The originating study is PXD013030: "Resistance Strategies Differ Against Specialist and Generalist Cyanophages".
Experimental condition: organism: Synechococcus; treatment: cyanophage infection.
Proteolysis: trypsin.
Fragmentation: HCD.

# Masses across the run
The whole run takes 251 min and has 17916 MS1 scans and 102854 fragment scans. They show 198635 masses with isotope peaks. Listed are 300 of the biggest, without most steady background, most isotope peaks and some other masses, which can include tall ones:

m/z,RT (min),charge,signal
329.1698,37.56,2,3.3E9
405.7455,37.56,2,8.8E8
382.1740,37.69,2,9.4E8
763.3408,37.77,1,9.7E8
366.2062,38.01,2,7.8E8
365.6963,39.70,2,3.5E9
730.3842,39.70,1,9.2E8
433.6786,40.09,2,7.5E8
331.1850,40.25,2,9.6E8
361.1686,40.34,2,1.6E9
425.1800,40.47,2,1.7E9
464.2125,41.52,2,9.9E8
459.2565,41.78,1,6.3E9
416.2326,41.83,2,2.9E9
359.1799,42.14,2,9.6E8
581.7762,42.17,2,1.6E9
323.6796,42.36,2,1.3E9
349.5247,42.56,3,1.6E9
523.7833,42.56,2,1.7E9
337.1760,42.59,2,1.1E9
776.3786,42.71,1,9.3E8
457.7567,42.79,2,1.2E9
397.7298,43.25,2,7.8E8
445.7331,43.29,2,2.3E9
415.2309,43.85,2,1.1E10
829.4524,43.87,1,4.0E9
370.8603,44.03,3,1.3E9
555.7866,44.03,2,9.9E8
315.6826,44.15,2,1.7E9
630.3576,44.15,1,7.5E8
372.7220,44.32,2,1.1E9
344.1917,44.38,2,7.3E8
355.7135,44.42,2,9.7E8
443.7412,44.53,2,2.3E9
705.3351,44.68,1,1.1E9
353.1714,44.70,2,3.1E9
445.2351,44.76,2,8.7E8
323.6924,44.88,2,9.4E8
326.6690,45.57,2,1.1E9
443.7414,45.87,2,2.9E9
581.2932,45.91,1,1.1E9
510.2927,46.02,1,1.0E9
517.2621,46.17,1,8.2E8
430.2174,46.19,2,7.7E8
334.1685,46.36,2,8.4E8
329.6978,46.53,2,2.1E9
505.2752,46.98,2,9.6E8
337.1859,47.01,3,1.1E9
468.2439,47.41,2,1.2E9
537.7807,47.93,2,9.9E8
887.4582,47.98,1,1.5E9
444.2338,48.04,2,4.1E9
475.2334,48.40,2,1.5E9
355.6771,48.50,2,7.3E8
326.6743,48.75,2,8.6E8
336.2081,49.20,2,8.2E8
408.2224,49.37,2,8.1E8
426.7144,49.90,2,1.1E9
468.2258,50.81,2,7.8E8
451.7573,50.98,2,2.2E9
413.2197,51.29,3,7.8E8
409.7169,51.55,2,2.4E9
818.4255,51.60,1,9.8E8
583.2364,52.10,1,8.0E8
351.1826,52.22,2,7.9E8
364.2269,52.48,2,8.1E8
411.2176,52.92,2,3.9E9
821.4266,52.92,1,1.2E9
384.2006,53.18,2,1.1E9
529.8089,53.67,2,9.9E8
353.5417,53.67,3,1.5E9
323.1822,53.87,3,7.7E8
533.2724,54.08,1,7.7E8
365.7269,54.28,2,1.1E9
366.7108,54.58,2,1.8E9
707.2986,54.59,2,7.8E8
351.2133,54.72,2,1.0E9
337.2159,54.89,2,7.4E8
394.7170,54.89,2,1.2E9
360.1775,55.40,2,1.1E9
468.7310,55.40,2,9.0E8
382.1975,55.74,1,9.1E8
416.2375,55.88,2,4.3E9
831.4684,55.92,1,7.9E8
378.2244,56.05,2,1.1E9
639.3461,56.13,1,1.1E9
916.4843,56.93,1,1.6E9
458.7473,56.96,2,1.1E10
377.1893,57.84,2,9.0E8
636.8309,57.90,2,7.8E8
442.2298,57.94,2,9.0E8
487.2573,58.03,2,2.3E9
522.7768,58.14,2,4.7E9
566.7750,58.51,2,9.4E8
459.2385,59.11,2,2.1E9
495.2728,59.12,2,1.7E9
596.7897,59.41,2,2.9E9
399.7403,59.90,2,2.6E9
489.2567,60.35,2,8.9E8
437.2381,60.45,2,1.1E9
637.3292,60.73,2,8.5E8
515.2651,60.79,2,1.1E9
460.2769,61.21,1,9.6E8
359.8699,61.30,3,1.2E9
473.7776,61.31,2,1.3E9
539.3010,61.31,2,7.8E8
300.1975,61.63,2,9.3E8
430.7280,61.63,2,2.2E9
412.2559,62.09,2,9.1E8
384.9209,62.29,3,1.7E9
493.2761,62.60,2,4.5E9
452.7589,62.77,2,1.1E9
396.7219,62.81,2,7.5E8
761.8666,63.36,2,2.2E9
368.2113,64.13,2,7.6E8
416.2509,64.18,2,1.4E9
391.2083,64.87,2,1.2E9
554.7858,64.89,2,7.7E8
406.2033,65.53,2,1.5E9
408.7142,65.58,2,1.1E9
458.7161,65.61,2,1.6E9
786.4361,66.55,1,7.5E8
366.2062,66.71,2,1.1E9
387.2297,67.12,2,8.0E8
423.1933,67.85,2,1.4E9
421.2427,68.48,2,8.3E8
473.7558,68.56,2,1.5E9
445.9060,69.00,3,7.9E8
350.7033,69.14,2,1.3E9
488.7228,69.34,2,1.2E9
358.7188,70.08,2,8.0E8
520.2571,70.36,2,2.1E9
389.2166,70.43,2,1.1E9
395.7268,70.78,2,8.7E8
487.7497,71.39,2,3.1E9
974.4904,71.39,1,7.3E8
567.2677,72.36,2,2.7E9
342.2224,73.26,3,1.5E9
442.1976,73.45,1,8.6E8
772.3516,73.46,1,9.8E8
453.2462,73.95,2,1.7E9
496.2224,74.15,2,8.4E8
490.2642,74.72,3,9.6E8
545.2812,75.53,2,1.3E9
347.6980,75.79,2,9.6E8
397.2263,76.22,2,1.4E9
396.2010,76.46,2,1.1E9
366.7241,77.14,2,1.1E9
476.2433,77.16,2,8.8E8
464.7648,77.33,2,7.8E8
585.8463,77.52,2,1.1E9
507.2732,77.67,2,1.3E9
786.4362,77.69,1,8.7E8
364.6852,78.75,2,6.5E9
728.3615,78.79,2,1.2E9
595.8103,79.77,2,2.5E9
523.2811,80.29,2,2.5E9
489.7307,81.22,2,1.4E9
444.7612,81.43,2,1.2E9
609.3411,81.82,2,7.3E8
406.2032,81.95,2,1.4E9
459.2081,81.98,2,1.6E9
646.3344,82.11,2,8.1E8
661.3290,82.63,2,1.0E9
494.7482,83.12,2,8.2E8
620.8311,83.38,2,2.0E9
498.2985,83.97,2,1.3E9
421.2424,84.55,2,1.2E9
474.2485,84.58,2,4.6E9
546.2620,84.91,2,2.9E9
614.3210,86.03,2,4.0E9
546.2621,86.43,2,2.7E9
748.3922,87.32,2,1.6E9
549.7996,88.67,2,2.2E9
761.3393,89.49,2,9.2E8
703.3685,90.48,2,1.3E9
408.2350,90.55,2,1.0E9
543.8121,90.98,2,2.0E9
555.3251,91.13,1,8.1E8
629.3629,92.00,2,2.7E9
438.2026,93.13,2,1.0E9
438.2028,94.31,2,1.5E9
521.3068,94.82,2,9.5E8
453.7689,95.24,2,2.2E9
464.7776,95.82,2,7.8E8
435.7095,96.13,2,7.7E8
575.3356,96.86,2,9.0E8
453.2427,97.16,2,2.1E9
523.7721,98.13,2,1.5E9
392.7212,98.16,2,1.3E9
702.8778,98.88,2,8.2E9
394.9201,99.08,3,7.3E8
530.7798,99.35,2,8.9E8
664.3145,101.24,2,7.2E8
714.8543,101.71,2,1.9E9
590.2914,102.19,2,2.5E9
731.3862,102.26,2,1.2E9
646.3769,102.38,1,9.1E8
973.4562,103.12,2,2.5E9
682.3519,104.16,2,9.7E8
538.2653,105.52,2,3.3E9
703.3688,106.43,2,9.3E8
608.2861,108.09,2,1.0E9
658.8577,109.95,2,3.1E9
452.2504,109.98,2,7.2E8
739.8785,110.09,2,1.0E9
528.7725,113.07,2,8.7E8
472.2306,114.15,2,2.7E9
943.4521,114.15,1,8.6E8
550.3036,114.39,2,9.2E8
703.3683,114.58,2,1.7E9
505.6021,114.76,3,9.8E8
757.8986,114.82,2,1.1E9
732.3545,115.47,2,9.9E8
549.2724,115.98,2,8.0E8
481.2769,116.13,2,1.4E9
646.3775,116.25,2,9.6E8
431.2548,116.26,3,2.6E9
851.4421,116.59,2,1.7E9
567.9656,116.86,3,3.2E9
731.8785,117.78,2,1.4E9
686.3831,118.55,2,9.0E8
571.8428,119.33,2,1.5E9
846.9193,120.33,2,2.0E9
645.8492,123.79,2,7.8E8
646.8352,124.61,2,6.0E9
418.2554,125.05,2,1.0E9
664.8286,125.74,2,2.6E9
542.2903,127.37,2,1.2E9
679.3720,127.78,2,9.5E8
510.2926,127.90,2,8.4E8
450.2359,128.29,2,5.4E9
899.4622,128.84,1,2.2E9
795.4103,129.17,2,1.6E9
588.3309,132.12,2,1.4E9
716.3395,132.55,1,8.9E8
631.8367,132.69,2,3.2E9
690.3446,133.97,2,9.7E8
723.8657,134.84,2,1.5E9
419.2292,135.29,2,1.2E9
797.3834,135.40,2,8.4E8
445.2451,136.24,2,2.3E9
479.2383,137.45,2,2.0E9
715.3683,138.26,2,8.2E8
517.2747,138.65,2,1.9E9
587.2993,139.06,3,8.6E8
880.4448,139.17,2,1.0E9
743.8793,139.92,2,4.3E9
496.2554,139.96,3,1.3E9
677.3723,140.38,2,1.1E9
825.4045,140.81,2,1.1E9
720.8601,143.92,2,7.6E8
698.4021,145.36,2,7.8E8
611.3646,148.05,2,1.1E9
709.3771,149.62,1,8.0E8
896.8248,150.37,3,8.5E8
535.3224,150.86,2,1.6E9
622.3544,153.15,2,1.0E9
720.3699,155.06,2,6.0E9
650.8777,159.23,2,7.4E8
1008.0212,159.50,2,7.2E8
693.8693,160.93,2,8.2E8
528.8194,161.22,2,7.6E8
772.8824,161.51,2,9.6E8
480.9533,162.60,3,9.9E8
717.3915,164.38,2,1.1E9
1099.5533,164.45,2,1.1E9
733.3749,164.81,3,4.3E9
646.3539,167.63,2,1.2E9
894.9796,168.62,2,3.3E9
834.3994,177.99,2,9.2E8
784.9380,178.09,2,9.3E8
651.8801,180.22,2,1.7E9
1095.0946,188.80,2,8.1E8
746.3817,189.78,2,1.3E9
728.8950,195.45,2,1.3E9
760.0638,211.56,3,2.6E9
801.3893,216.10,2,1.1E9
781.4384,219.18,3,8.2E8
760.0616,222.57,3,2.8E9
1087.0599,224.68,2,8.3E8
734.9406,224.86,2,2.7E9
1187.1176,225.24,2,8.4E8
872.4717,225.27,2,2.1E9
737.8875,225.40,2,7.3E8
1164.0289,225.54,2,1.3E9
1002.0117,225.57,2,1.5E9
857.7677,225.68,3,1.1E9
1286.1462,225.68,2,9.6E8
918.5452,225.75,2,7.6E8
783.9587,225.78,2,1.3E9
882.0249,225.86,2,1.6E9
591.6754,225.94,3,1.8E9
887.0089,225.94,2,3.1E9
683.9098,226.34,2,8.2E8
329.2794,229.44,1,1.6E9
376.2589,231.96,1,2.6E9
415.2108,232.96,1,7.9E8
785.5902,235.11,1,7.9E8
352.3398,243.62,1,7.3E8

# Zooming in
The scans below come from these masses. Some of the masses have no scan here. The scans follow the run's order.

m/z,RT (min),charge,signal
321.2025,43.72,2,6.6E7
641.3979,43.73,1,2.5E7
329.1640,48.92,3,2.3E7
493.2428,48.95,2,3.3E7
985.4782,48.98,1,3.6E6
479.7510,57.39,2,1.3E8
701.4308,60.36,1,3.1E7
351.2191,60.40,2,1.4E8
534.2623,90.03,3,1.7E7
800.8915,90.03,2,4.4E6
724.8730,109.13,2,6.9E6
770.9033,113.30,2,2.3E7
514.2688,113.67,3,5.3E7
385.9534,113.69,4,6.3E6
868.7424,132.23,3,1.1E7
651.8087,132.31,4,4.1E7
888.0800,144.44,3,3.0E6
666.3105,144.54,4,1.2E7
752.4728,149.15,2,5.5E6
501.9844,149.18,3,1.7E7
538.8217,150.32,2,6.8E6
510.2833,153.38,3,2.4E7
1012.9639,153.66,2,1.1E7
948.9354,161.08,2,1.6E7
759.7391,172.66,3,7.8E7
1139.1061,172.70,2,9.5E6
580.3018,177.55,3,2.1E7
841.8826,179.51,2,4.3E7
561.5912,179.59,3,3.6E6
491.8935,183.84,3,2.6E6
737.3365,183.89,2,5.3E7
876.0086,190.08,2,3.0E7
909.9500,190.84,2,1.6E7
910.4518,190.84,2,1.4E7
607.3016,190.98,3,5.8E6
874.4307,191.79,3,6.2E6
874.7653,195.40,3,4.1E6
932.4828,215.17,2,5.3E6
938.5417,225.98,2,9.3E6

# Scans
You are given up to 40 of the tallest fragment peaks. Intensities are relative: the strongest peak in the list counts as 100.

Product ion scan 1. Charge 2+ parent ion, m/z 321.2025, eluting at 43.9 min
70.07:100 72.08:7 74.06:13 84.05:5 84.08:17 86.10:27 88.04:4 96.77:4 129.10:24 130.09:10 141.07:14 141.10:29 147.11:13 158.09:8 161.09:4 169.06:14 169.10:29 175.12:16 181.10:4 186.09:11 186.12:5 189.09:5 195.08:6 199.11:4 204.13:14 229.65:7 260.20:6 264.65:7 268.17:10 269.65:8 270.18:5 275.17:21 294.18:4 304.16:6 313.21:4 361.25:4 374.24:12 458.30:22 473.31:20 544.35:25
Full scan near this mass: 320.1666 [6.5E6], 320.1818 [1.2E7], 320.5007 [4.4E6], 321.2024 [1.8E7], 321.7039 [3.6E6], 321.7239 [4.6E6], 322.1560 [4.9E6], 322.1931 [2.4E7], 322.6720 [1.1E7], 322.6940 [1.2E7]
Peak assignments: y1+ 147.11 | y2+ 204.13 | y3+ 275.17 | y4+ 374.24 | y5+ 473.31 | y6+ 544.35 | b2+ 169.10 | b3+ 268.17 | y1-H2O+ 129.10 | y1-NH3+ 130.09 | y2-H2O+ 186.12 | a2+ 141.10 | int AVV 270.18 | imm P 70.07 | imm V 72.08 | imm K-NH3 84.08
Peptide: PAVVAGK, probability 99%

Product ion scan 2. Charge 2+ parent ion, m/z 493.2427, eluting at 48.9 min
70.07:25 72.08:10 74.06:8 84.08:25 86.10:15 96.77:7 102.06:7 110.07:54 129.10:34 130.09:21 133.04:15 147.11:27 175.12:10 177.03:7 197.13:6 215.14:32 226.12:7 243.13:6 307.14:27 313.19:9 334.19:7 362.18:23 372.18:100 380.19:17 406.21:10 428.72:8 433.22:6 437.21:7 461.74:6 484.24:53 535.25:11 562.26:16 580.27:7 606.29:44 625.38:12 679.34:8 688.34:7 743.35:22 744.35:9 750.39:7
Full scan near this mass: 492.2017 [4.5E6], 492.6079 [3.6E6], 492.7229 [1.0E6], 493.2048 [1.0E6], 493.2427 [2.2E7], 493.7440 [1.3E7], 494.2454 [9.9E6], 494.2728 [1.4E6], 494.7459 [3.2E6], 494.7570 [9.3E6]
Peak assignments: y1+ 147.11 | y2+ 307.14 | y3+ 406.21 | y4+ 535.25 | y5+ 606.29 | y6+ 743.35 | y6++ 372.18 | y7++ 428.72 | b2+ 243.13 | b3+ 380.19 | b4++ 226.12 | b5+ 580.27 | b6+ 679.34 | y1-H2O+ 129.10 | y1-NH3+ 130.09 | b3-H2O+ 362.18 | b4-H2O+ 433.22 | b5-H2O+ 562.26 | a1+ 102.06 | a2+ 215.14 | parent-H2O++ 484.24 | int HAEV 437.21 | imm V 72.08 | imm K-NH3 84.08 | imm L/I 86.10 | imm H 110.07 | imm C(cam) 133.04
Peptide: ELHAEVC[+57.0215]K, probability 99%

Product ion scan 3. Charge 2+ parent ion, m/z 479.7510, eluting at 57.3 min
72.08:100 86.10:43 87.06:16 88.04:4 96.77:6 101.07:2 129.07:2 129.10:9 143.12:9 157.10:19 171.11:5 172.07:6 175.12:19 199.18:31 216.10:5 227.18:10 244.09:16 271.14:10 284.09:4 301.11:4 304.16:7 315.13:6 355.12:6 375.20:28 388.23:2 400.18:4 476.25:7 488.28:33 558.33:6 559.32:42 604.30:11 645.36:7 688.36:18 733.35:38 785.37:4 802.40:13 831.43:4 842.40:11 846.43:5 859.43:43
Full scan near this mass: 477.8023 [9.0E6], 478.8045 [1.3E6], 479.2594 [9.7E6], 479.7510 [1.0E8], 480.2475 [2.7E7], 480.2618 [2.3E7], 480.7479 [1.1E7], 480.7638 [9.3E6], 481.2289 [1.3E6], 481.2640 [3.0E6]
Peak assignments: y1+ 175.12 | y2+ 304.16 | y3+ 375.20 | y4+ 488.28 | y5+ 559.32 | y6+ 688.36 | y7+ 802.40 | y8+ 859.43 | b2+ 157.10 | b3+ 271.14 | b4+ 400.18 | y7-NH3+ 785.37 | y8-NH3+ 842.40 | a2+ 129.10 | int GN 172.07 | int NE-CO 216.10 | int NE 244.09 | int GNE 301.11 | int NEA 315.13 | imm V 72.08 | imm L/I 86.10 | imm N 87.06
Peptide: VGNEALAER, probability 99%

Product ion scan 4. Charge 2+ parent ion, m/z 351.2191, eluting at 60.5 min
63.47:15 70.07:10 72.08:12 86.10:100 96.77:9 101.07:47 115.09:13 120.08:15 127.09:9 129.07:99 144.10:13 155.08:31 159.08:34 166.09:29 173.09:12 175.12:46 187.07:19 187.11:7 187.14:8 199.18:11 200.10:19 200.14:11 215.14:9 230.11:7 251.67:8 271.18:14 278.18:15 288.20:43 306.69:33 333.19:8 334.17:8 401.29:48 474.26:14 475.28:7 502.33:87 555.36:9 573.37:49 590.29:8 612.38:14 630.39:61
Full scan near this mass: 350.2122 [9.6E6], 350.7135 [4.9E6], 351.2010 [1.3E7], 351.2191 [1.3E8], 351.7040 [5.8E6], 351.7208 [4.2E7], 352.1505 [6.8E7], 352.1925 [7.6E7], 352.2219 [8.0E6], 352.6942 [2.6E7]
Peak assignments: y1+ 175.12 | y2+ 288.20 | y3+ 401.29 | y4+ 502.33 | y4++ 251.67 | y5+ 573.37 | y6+ 630.39 | b2+ 129.07 | b3+ 200.10 | y2-NH3+ 271.18 | y5-H2O+ 555.36 | y5-H2O++ 278.18 | y6-H2O+ 612.38 | y6-H2O++ 306.69 | a2+ 101.07 | int AT-H2O 155.08 | int AT 173.09 | int TI-CO 187.14 | int TI 215.14 | int GAT 230.11 | imm L/I 86.10
Peptide: AGATILR, probability 99%

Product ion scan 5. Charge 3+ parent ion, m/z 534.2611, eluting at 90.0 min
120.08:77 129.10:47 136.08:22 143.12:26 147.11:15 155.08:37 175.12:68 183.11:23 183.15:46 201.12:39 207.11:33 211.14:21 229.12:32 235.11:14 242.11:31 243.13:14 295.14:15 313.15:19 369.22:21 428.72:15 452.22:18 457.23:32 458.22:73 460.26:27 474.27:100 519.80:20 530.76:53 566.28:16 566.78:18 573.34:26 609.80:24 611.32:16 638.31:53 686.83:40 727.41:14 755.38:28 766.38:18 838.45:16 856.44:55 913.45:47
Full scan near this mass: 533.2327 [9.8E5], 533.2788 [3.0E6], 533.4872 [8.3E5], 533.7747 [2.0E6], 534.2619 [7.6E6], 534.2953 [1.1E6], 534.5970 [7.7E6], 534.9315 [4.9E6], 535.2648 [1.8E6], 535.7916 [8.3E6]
Peak assignments: y1+ 175.12 | y4+ 474.27 | y5+ 611.32 | y7+ 755.38 | y8++ 428.72 | y9+ 913.45 | y9++ 457.23 | y10++ 530.76 | y11++ 566.28 | y12++ 609.80 | y13++ 638.31 | y14++ 686.83 | y14+++ 458.22 | b2+ 229.12 | b5-H2O+ 452.22 | a2+ 201.12 | int PG 155.08 | int PGS 242.11 | int PGSA 313.15 | imm F 120.08 | y11++ 13C 566.78
Peptide: LDPGSAFGTGSHPTTR, probability 50% or IDPGSAFGTGSHPTTR, probability 50%
Mass alone cannot separate the I and L versions.

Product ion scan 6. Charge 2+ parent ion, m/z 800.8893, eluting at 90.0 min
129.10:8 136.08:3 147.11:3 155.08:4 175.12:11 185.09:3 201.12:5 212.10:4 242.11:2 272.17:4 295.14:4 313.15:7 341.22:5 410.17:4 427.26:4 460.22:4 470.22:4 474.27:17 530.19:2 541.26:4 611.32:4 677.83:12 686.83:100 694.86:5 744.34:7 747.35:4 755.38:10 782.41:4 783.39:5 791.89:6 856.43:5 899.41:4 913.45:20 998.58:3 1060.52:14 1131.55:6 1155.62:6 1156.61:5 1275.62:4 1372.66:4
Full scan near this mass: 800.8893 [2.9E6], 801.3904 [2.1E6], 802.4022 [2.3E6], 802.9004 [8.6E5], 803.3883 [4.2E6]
Peak assignments: y1+ 175.12 | y4+ 474.27 | y5+ 611.32 | y7+ 755.38 | y8+ 856.43 | y9+ 913.45 | y10+ 1060.52 | y11+ 1131.55 | y13+ 1275.62 | y14+ 1372.66 | y14++ 686.83 | y15++ 744.34 | b5+ 470.22 | b6+ 541.26 | y14-H2O++ 677.83 | a2+ 201.12 | parent-H2O++ 791.89 | int PG 155.08 | int PGS 242.11 | int PGSA 313.15 | int PGSAF 460.22
Peptide: LDPGSAFGTGSHPTTR, probability 50% or IDPGSAFGTGSHPTTR, probability 50%
Mass alone cannot separate the I and L versions.

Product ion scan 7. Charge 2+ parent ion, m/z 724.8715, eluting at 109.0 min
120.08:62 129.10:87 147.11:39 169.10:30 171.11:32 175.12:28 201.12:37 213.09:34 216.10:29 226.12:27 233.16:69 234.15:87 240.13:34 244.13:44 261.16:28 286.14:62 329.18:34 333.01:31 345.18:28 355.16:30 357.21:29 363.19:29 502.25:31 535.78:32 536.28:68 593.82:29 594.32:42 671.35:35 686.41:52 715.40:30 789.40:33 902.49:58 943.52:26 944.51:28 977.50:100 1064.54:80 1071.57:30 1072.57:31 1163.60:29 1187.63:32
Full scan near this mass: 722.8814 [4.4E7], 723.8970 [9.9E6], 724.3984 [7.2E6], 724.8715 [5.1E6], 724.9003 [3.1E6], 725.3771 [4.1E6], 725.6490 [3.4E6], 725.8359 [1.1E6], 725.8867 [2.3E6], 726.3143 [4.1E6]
Peak assignments: y1+ 175.12 | y8+ 977.50 | y9+ 1064.54 | y10+ 1163.60 | b3+ 286.14
Peptide: VN[+0.9840]AVSPTYAQEIR, probability 75%

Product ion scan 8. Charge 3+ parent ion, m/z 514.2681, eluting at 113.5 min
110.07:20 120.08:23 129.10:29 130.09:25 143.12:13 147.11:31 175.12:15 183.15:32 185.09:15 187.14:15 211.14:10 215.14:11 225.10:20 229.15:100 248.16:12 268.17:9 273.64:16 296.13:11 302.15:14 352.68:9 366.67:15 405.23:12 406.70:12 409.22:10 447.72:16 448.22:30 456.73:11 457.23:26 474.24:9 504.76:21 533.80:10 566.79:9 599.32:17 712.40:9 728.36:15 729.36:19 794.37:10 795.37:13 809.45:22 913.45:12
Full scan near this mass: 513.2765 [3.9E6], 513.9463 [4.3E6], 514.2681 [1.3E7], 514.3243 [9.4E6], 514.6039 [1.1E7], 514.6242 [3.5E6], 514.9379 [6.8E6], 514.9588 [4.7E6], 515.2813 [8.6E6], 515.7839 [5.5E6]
Peak assignments: y1+ 147.11 | y5+ 599.32 | y6+ 712.40 | y7+ 809.45 | y7++ 405.23 | y10++ 566.79 | b2+ 225.10 | b3+ 296.13 | b4+ 409.22 | b5++ 273.64 | b6++ 302.15 | b7++ 366.67 | y1-H2O+ 129.10 | y1-NH3+ 130.09 | imm H 110.07 | imm F 120.08
Peptide: SHAIHGEPITFGFK, probability 99%

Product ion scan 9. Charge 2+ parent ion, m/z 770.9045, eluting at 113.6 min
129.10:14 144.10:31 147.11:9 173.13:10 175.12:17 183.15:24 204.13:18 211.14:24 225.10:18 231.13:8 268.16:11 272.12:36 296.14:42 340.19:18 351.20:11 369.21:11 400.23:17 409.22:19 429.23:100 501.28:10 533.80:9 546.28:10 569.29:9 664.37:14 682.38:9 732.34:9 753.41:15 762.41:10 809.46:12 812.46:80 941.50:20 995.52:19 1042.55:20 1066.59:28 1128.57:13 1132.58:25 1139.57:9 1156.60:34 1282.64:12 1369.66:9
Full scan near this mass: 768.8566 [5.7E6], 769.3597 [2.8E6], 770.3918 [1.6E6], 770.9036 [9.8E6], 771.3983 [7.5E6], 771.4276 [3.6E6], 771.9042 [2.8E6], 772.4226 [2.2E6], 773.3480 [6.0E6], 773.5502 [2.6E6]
Same neutral mass as scan 8, at another charge and at about the same time. The peaks in common include scan 8's b2+, b3+, b4+, y1+ and y7+.
Peak assignments: y1+ 147.11 | y3+ 351.20 | y7+ 809.46 | y9+ 995.52 | y10+ 1132.58 | b2+ 225.10 | b3+ 296.14 | b4+ 409.22 | b5+ 546.28 | b7+ 732.34 | y1-H2O+ 129.10 | int EPI 340.19
Peptide: SHAIHGEPITFGFK, probability 90%

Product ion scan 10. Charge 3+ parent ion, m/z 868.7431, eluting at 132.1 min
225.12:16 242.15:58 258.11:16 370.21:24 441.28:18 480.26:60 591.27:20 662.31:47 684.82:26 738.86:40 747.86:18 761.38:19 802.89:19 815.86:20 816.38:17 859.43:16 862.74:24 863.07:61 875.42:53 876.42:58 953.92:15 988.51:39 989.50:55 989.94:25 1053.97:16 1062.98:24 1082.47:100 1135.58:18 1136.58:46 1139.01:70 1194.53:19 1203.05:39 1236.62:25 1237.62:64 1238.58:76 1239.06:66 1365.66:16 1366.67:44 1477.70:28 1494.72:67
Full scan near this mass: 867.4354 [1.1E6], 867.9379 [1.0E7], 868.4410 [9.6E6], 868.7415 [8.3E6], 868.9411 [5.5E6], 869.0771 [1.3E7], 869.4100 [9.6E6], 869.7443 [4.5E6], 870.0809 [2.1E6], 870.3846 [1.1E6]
Peak assignments: y4+ 480.26 | y11++ 684.82 | y13++ 815.86 | y15++ 953.92 | y17++ 1053.97 | y18++ 1082.47 | y19++ 1139.01 | y20++ 1203.05 | y21++ 1238.58 | b4+ 441.28 | b13++ 761.38 | b18++ 1062.98 | y10-H2O+ 1194.53 | b14-H2O++ 802.89 | parent-H2O+++ 862.74 | parent-NH3+++ 863.07 | int GEA 258.11
Peptide: KAQLGEAFEFDRETYHSDGTFR, probability 90%
Another precursor seems to contribute: IQQETFLNVADNSGAK [z=2] - b2+ 242.15 | b3+ 370.21 | y6+ 591.27 | y7+ 662.31 | y9+ 875.42 | y10+ 988.51 | y11+ 1135.58 | y12+ 1236.62 | y13+ 1365.66

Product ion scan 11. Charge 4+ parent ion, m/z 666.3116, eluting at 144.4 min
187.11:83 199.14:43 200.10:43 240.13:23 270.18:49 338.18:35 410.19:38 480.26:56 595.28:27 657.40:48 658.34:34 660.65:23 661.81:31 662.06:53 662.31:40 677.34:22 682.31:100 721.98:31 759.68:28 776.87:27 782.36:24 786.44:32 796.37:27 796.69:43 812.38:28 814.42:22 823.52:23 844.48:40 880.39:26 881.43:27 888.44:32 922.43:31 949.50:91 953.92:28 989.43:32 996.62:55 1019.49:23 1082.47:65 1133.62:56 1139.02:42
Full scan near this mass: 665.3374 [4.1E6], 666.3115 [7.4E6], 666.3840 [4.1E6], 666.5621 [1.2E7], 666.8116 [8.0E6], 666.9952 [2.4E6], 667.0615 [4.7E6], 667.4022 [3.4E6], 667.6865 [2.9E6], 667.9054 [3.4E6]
Peak assignments: y4+ 480.26 | y5+ 595.28 | y6+ 682.31 | y7++ 410.19 | y14++ 880.39 | y15++ 953.92 | y16++ 989.43 | y18++ 1082.47 | y18+++ 721.98 | y19++ 1139.02 | y19+++ 759.68 | b15++ 922.43 | b2-H2O+ 240.13 | parent-H2O++++ 661.81 | parent-NH3++++ 662.06 | parent-NH3++++ 13C 662.31
Peptide: K[+58.0055]AQLGEAFEFDRETYHSDGTFR, probability 40%

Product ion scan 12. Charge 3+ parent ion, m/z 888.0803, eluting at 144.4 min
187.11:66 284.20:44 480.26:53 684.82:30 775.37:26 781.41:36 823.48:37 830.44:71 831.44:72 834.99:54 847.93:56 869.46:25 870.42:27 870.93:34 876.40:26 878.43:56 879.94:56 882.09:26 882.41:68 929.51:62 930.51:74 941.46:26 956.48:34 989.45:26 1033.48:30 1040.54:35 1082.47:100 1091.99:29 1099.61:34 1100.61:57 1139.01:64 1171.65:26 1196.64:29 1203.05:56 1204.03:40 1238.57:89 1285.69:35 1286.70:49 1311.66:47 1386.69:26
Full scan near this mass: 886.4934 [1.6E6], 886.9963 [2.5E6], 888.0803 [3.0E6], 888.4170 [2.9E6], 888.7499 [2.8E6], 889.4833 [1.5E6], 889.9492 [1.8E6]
Peak assignments: y4+ 480.26 | y11++ 684.82 | y16++ 989.45 | y18++ 1082.47 | y19++ 1139.01 | y20++ 1203.05 | y21++ 1238.57 | b18++ 1091.99 | parent-H2O+++ 882.09 | parent-NH3+++ 882.41
Peptide: K[+58.0055]AQLGEAFEFDRETYHSDGTFR, probability 40%

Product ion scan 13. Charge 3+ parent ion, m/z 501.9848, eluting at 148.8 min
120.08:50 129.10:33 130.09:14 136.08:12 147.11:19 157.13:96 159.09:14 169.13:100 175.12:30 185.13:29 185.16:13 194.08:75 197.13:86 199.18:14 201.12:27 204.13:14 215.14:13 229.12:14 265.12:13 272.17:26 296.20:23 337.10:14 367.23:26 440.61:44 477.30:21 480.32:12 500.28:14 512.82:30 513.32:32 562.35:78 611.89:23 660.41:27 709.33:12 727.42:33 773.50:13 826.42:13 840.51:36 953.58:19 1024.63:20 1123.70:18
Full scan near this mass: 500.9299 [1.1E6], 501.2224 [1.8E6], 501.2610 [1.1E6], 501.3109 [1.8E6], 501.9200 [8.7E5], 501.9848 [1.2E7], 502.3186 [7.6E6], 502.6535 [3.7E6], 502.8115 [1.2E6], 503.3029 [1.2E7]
Peak assignments: y1+ 147.11 | y2+ 204.13 | y7+ 727.42 | y8+ 840.51 | y9+ 953.58 | y9++ 477.30 | y10+ 1024.63 | y10++ 512.82 | y11+ 1123.70 | y11++ 562.35 | y12++ 611.89 | y13++ 660.41 | y13+++ 440.61 | b2+ 185.13 | b5+ 480.32 | y1-H2O+ 129.10 | y1-NH3+ 130.09 | a2+ 157.13 | int PV-CO 169.13 | int PV 197.13 | int PVV 296.20 | int PVVA 367.23 | y10++ 13C 513.32
Peptide: ALPVVAIIGRPNVGK, probability 99%

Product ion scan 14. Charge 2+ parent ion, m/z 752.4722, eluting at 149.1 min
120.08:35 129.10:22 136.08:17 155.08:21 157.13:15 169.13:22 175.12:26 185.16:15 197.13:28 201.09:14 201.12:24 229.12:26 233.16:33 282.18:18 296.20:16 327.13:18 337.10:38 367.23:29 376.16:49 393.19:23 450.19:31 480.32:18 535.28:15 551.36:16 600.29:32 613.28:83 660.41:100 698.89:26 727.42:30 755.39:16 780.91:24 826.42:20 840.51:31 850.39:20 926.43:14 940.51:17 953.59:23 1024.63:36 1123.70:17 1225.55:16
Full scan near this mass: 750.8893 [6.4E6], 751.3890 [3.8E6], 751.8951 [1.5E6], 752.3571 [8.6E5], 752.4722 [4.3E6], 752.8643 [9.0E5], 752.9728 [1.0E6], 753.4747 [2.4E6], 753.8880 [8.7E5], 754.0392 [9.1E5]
Same neutral mass as scan 13, in a different charge state and at about the same time. Recurring here: that scan's b5+, y7+, y8+, y9+, y10+, y11+ and y13++.
Peak assignments: y7+ 727.42 | y8+ 840.51 | y9+ 953.59 | y10+ 1024.63 | y11+ 1123.70 | y13++ 660.41 | b3+ 282.18 | b5+ 480.32 | b6+ 551.36 | y1-H2O+ 129.10 | a2+ 157.13 | int PVV 296.20 | int PVVA 367.23
Peptide: ALPVVAIIGRPNVGK, probability 99%

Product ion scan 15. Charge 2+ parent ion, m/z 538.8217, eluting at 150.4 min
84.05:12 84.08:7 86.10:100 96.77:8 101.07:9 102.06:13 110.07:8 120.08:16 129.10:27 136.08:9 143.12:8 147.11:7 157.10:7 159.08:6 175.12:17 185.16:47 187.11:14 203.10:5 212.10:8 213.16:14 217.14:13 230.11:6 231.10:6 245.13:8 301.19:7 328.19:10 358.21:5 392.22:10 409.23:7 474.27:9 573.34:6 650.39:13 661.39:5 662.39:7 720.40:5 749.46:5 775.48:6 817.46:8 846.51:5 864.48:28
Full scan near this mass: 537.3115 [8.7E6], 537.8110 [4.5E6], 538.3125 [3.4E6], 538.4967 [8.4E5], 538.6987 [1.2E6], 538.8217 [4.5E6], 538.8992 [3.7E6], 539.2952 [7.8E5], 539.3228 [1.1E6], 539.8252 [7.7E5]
Peak assignments: y1+ 147.11 | y6+ 650.39 | y7+ 749.46 | y8+ 864.48 | b2+ 213.16 | b3+ 328.19 | y1-H2O+ 129.10 | a2+ 185.16 | int VG 157.10 | imm K-NH3 84.08 | imm L/I 86.10 | imm Y 136.08
Peptide: LVDVGLGYIK, probability 99%

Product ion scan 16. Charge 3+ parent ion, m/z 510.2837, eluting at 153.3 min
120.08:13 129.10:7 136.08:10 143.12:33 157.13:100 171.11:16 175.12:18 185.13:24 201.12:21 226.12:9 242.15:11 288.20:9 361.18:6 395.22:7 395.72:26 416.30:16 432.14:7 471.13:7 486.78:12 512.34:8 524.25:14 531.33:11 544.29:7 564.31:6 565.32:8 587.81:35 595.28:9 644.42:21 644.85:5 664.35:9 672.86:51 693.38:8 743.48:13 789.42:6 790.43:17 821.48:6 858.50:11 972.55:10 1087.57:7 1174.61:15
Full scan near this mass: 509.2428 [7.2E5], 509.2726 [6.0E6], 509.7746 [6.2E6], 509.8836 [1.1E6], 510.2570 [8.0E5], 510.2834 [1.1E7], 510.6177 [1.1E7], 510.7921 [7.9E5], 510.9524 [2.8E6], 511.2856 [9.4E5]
Peak assignments: y1+ 175.12 | y2+ 288.20 | y3+ 416.30 | y4+ 531.33 | y6+ 743.48 | y7+ 858.50 | y8+ 972.55 | y8++ 486.78 | y9+ 1087.57 | y9++ 544.29 | y10+ 1174.61 | y10++ 587.81 | y12++ 672.86 | b2+ 185.13 | b3+ 242.15 | y12-NH3++ 664.35 | a2+ 157.13 | int IG-CO 143.12 | int IG 171.11 | int LS 201.12 | int SDND 432.14
Peptide: AIGLSDNDVLDKLR, probability 99%

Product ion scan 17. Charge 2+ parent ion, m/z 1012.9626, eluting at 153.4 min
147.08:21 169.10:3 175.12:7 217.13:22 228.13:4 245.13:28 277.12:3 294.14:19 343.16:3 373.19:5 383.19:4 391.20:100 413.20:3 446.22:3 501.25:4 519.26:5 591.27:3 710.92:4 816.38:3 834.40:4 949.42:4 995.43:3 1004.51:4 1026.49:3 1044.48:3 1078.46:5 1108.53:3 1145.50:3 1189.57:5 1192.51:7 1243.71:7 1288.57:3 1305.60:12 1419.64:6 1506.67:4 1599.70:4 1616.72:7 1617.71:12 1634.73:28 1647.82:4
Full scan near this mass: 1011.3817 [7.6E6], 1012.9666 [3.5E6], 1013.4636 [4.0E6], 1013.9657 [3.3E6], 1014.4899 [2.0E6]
Peak assignments: y1+ 147.08 | y2+ 294.14 | y3+ 391.20 | y4+ 519.26 | b3+ 228.13 | b4+ 343.16 | b6+ 591.27 | b8+ 834.40 | b9+ 949.42 | b10+ 1078.46 | b11+ 1192.51 | b12+ 1305.60 | b13+ 1419.64 | b14+ 1506.67 | b15+ 1634.73 | y2-NH3+ 277.12 | y3-H2O+ 373.19 | y4-H2O+ 501.25 | b12-NH3+ 1288.57 | b15-H2O+ 1616.72 | b15-NH3+ 1617.71 | int PF-CO 217.13 | int PF 245.13
Peptide: GGLDFTKDDENINSQPFQ, probability 99%

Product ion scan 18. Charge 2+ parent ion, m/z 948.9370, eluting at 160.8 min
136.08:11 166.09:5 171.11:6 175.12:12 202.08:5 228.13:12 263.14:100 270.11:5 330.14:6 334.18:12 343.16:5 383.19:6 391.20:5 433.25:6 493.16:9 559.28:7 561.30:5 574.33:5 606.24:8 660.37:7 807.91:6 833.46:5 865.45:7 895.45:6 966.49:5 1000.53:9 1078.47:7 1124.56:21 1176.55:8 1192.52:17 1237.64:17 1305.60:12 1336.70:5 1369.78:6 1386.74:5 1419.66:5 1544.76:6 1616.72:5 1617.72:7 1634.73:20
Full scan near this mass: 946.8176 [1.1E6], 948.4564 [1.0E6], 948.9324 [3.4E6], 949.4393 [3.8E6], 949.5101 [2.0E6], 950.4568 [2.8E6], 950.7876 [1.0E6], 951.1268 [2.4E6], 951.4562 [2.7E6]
Relative to scan 17, this peptide measures about 128.05 Da lighter. Shared peaks include scan 17's b3+, b4+, b10+, b11+, b12+ and b15+. Moved by the same mass: scan 17's y3+ to 263.14 (y2+ here), y4+ to 391.20 (y3+ here).
Peak assignments: y1+ 166.09 | y2+ 263.14 | y3+ 391.20 | b3+ 228.13 | b4+ 343.16 | b10+ 1078.47 | b11+ 1192.52 | b12+ 1305.60 | b15+ 1634.73 | b15-H2O+ 1616.72 | b15-NH3+ 1617.72 | int GL 171.11 | int NS 202.08 | int NSQ 330.14
Peptide: GGLDFTKDDENINSQPF, probability 99%

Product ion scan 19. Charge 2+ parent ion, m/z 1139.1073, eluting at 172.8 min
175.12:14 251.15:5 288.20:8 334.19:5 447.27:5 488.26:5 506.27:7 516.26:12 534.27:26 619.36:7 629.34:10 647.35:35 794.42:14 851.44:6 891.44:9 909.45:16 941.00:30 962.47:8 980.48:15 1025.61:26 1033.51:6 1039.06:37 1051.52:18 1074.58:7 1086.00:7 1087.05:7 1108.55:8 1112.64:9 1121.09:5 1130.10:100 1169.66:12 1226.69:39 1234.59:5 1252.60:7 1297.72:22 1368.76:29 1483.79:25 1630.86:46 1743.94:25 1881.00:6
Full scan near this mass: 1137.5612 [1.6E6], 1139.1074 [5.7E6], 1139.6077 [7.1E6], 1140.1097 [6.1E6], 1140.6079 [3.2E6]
Peak assignments: y1+ 175.12 | y2+ 288.20 | y9+ 1025.61 | y10+ 1112.64 | y11+ 1169.66 | y12+ 1226.69 | y13+ 1297.72 | y14+ 1368.76 | y15+ 1483.79 | y16+ 1630.86 | y17+ 1743.94 | y18+ 1881.00 | y18++ 941.00 | y20++ 1039.06 | y21++ 1074.58 | b5+ 534.27 | b6+ 647.35 | b7+ 794.42 | b8+ 909.45 | b9+ 980.48 | b10+ 1051.52 | b11+ 1108.55 | b13+ 1252.60 | b5-H2O+ 516.26 | b6-H2O+ 629.34 | b8-H2O+ 891.44 | b9-H2O+ 962.47 | b10-H2O+ 1033.51 | b13-H2O+ 1234.59 | a5+ 506.27 | a6+ 619.36 | parent-H2O++ 1130.10 | int HL 251.15 | int PVH 334.19 | int PVHL 447.27
Peptide: EAPVHLFDAAGGSPTANQLILR, probability 99%

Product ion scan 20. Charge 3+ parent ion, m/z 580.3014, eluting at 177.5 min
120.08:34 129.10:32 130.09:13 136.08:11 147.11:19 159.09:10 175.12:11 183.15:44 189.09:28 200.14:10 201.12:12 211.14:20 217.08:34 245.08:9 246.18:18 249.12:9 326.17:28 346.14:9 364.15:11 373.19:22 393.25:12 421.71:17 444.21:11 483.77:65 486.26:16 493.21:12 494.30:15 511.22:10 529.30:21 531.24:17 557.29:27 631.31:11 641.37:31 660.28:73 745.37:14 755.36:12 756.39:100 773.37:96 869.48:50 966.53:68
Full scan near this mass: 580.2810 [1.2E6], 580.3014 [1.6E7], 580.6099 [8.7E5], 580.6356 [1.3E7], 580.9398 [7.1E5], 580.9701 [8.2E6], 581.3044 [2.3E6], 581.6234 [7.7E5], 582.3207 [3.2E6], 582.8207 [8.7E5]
Peak assignments: none
Peptide: no peptide assigned

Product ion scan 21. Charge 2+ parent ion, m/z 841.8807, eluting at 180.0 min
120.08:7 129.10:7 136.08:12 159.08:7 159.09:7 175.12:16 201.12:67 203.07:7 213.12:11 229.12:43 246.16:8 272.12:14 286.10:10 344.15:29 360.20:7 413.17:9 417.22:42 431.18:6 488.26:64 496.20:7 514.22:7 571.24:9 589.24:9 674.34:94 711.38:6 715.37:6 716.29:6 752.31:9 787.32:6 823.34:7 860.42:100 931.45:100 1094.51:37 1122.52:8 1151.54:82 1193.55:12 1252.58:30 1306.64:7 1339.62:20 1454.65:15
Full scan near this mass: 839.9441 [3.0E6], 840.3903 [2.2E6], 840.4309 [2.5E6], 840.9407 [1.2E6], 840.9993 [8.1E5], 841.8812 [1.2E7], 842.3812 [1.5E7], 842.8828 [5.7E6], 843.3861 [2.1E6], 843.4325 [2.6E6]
Peak assignments: y1+ 175.12 | y2+ 246.16 | y3+ 360.20 | y4+ 417.22 | y5+ 488.26 | y6+ 674.34 | y7+ 860.42 | y8+ 931.45 | y9+ 1094.51 | y10+ 1151.54 | y11+ 1252.58 | y12+ 1339.62 | y13+ 1454.65 | b2+ 229.12 | b3+ 344.15 | b4+ 431.18 | b6+ 589.24 | b7+ 752.31 | b4-H2O+ 413.17 | b5-H2O+ 514.22 | b6-H2O+ 571.24 | a2+ 201.12 | int TG 159.08 | int DS 203.07 | imm Y 136.08 | imm W 159.09
Peptide: DLDSTGYAWWAGNAR, probability 99%

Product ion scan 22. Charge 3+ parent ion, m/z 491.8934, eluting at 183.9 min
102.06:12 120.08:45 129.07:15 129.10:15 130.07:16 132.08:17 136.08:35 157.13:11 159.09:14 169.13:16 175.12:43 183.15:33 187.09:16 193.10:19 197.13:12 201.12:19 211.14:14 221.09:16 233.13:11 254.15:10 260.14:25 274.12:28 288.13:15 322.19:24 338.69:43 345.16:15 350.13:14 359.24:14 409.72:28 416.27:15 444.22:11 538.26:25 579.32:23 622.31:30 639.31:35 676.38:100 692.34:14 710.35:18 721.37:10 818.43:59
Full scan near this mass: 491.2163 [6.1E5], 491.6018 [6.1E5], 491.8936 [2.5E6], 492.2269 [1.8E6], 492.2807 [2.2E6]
Peak assignments: y1+ 175.12 | y2+ 322.19 | y4+ 538.26 | y5+ 639.31 | y6+ 710.35 | y6-H2O+ 692.34 | a2+ 274.12 | int GYE 350.13 | imm E 102.06 | imm F 120.08 | imm Y 136.08 | imm W 159.09
Peptide: DWGYELATSEFR, probability 90%

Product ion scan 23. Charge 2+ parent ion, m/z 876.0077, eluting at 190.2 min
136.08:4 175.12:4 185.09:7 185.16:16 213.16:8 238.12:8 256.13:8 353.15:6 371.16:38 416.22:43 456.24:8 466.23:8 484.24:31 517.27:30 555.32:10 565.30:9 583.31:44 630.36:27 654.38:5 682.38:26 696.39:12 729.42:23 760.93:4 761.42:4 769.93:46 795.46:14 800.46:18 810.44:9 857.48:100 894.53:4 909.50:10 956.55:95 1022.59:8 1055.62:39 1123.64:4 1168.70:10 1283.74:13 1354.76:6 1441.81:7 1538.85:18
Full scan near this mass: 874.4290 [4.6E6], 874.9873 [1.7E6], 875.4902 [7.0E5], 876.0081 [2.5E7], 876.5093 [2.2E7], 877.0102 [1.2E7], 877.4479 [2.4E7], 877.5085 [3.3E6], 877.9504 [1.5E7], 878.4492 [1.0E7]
Peak assignments: none
Peptide: not identified

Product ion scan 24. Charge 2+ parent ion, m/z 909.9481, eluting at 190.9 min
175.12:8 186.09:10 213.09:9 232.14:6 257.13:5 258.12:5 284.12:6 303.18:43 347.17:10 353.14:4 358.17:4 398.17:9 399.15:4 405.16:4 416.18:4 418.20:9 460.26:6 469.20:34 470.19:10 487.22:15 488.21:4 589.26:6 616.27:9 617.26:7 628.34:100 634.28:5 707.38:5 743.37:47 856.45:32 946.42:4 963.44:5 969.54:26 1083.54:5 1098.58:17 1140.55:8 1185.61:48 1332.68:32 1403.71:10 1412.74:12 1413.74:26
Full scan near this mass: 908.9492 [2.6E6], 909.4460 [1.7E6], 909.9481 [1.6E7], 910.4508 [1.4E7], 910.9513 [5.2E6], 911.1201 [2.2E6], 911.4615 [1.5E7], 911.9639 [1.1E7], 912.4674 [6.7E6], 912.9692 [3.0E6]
Peak assignments: y1+ 175.12 | y2+ 303.18 | y3+ 418.20 | y5+ 628.34 | y6+ 743.37 | y7+ 856.45 | y8+ 969.54 | y9+ 1098.58 | y10+ 1185.61 | y11+ 1332.68 | y12+ 1403.71 | b4+ 416.18 | b5+ 487.22 | b6+ 634.28 | b9+ 963.44 | b2-H2O+ 213.09 | b3-H2O+ 284.12 | b4-H2O+ 398.17 | b4-NH3+ 399.15 | b5-H2O+ 469.20 | b5-NH3+ 470.19 | b6-H2O+ 616.27 | b6-NH3+ 617.26 | b9-NH3+ 946.42 | int AN 186.09 | int ANA 257.13 | int TANA 358.17
Peptide: ETANAFSELIDPLDQR, probability 90% or ETANAFSELIDPIDQR, probability 10%
Mass alone cannot separate the I and L versions.

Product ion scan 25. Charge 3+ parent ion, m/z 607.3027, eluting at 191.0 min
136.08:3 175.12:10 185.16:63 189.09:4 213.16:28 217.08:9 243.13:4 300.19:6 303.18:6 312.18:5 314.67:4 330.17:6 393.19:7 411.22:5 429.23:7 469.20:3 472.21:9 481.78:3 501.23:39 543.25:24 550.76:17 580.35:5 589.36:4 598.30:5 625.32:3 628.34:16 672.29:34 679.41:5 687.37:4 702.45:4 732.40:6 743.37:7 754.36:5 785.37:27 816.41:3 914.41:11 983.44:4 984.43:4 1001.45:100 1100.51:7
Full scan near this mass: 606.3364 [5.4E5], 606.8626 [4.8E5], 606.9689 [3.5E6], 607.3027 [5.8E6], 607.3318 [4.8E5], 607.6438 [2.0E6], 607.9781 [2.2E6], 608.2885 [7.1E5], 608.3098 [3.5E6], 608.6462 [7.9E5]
Peak assignments: y1+ 175.12 | y2+ 303.18 | y5+ 628.34 | y5++ 314.67 | y6+ 743.37 | b5-H2O+ 469.20
Peptide: ETANAFSELIDPIDQR selected as M+1, probability 40% or ETANAFSELIDPLDQR selected as M+1, probability 40%
Mass alone cannot separate the I and L versions.

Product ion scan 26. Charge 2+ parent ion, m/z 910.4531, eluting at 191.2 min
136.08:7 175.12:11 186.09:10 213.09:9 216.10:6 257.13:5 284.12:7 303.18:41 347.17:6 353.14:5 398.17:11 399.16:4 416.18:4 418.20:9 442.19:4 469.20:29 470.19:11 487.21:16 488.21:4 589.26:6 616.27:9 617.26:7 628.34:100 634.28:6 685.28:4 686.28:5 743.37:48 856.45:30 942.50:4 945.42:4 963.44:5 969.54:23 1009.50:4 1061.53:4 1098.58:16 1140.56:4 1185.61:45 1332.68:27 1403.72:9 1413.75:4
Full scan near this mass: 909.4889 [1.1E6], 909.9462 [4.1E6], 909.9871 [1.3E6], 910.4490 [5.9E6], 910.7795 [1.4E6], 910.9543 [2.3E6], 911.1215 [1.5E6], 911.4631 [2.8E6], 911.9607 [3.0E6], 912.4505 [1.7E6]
Peak assignments: y1+ 175.12 | y2+ 303.18 | y3+ 418.20 | y5+ 628.34 | y6+ 743.37 | y7+ 856.45 | y8+ 969.54 | y9+ 1098.58 | y10+ 1185.61 | y11+ 1332.68 | y12+ 1403.72 | b4+ 416.18 | b5+ 487.21 | b6+ 634.28 | b9+ 963.44 | b2-H2O+ 213.09 | b3-H2O+ 284.12 | b4-H2O+ 398.17 | b4-NH3+ 399.16 | b5-H2O+ 469.20 | b5-NH3+ 470.19 | b6-H2O+ 616.27 | b6-NH3+ 617.26 | int AN 186.09 | int ANA 257.13
Peptide: ETANAFSELIDPIDQR selected as M+1, probability 50% or ETANAFSELIDPLDQR selected as M+1, probability 50%
Mass alone cannot separate the I and L versions.

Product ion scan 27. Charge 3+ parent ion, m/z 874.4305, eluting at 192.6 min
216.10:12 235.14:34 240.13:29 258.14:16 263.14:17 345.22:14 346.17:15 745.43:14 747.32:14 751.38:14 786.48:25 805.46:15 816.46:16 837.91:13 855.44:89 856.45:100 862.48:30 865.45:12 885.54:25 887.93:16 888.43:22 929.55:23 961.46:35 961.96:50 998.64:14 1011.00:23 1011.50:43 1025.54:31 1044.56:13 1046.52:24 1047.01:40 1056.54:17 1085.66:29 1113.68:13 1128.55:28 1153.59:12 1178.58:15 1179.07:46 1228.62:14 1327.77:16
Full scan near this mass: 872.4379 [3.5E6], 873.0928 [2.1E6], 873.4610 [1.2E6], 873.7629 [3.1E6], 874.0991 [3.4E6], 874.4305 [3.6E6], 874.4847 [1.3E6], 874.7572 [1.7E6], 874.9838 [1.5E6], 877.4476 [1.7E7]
Peak assignments: y3+ 345.22 | y15++ 837.91 | y16++ 888.43 | y17++ 961.96 | y18++ 1011.50 | y19++ 1047.01 | y20++ 1128.55 | y21++ 1179.07 | y22++ 1228.62 | b2+ 263.14 | b3-H2O+ 346.17 | a2+ 235.14 | int ASV-H2O 240.13 | int ASV 258.14
Peptide: YVTYAVFTGDASVLEDRC[+57.0215]LNGLR selected as M+2, probability 90%

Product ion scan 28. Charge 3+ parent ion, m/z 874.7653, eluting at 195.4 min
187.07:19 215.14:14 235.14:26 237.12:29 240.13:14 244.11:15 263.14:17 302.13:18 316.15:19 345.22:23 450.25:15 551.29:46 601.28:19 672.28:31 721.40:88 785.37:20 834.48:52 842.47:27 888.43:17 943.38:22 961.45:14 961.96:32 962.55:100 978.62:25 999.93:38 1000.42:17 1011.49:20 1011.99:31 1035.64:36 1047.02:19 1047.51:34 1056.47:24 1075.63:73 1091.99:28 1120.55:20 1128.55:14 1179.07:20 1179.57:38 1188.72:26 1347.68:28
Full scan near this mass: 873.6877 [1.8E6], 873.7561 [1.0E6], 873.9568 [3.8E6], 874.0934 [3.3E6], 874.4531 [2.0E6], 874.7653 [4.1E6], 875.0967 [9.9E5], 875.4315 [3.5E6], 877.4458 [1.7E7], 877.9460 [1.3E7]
Peak assignments: y3+ 345.22 | y16++ 888.43 | y17++ 961.96 | y18++ 1011.49 | y19++ 1047.02 | y20++ 1128.55 | y21++ 1179.07 | b2+ 263.14 | a2+ 235.14 | y18++ 13C 1011.99 | y19++ 13C 1047.51 | y21++ 13C 1179.57
Peptide: YVTYAVFTGDASVLEDRC[+57.0215]LNGLR selected as M+3, probability 85%

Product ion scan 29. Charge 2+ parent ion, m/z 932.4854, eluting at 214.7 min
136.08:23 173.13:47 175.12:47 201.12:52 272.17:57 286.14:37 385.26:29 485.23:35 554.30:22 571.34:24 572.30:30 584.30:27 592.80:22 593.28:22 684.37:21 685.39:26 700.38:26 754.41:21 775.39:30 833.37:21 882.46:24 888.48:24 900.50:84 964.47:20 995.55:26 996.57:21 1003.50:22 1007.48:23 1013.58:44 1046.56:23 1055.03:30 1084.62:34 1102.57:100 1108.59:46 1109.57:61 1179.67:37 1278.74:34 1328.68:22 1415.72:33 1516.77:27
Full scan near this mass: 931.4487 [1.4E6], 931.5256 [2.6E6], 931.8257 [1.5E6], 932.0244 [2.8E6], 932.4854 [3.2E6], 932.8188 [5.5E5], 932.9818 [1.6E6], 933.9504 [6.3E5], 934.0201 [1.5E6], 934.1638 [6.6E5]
Peak assignments: y1+ 175.12 | y2+ 272.17 | y3+ 385.26 | y4+ 571.34 | y5+ 700.38 | y7+ 900.50 | y8+ 1013.58 | y9+ 1084.62 | y11+ 1328.68 | y12+ 1415.72 | y13+ 1516.77 | b2+ 201.12 | b9+ 964.47 | b8-H2O+ 833.37 | a2+ 173.13
Peptide: TVFTSDEAISLEWLPR, probability 90%

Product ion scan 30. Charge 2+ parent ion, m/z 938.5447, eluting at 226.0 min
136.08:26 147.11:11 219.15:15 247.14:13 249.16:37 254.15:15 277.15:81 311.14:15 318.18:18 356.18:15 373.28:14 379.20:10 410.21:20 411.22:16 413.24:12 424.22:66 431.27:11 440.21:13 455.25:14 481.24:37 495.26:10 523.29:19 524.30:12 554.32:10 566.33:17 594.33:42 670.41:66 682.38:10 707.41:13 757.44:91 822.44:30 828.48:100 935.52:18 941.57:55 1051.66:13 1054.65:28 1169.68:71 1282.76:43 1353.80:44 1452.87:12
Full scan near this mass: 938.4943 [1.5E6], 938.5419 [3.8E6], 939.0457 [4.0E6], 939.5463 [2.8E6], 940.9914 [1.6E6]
Peak assignments: y1+ 147.11 | y3+ 373.28 | y6+ 670.41 | y7+ 757.44 | y8+ 828.48 | y9+ 941.57 | y10+ 1054.65 | y11+ 1169.68 | y12+ 1282.76 | y13+ 1353.80 | y14+ 1452.87 | b2+ 277.15 | b3+ 424.22 | b4+ 523.29 | b5+ 594.33 | b6+ 707.41 | b7+ 822.44 | b8+ 935.52 | a2+ 249.16 | a5+ 566.33 | int FV-CO 219.15 | int FV 247.14 | int YF 311.14 | int FVA 318.18 | int YFV 410.21 | int PAEL 411.22 | int AIDL 413.24 | int FVAI 431.27 | int YFVA 481.24 | int PAELL 524.30 | imm Y 136.08
Peptide: IYFVAIDLLASPAELLK, probability 99%

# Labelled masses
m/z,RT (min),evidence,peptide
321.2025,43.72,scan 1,PAVVAGK
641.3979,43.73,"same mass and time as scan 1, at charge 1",PAVVAGK
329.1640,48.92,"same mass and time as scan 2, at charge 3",ELHAEVC[+57.0215]K
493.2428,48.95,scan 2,ELHAEVC[+57.0215]K
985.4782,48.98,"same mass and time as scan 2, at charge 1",ELHAEVC[+57.0215]K
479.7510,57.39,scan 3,VGNEALAER
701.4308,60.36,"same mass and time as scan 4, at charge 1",AGATILR
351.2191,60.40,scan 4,AGATILR
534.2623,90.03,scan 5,LDPGSAFGTGSHPTTR (I or L uncertain)
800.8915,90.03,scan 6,LDPGSAFGTGSHPTTR (I or L uncertain)
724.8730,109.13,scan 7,VN[+0.9840]AVSPTYAQEIR (uncertain)
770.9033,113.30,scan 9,SHAIHGEPITFGFK
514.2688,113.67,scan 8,SHAIHGEPITFGFK
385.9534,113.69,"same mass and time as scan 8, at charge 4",SHAIHGEPITFGFK
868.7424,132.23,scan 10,KAQLGEAFEFDRETYHSDGTFR
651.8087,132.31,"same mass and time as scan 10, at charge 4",KAQLGEAFEFDRETYHSDGTFR
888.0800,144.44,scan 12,K[+58.0055]AQLGEAFEFDRETYHSDGTFR (only a guess)
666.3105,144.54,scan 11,K[+58.0055]AQLGEAFEFDRETYHSDGTFR (only a guess)
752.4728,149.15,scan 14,ALPVVAIIGRPNVGK
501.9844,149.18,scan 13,ALPVVAIIGRPNVGK
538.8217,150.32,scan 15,LVDVGLGYIK
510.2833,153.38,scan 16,AIGLSDNDVLDKLR
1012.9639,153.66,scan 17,GGLDFTKDDENINSQPFQ
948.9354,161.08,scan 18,GGLDFTKDDENINSQPF
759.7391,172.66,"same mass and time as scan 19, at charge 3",EAPVHLFDAAGGSPTANQLILR
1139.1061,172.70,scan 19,EAPVHLFDAAGGSPTANQLILR
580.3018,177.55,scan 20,not assigned
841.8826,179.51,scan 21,DLDSTGYAWWAGNAR
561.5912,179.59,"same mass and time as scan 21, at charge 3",DLDSTGYAWWAGNAR
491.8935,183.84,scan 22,DWGYELATSEFR
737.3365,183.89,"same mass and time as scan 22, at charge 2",DWGYELATSEFR
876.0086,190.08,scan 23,not assigned
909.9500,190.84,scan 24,ETANAFSELIDPLDQR
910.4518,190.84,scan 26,ETANAFSELIDPIDQR selected as M+1 (I or L uncertain)
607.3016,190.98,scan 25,ETANAFSELIDPIDQR selected as M+1 (only a guess)
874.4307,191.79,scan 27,YVTYAVFTGDASVLEDRC[+57.0215]LNGLR selected as M+2
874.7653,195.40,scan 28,YVTYAVFTGDASVLEDRC[+57.0215]LNGLR selected as M+3
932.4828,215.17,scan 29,TVFTSDEAISLEWLPR
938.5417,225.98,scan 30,IYFVAIDLLASPAELLK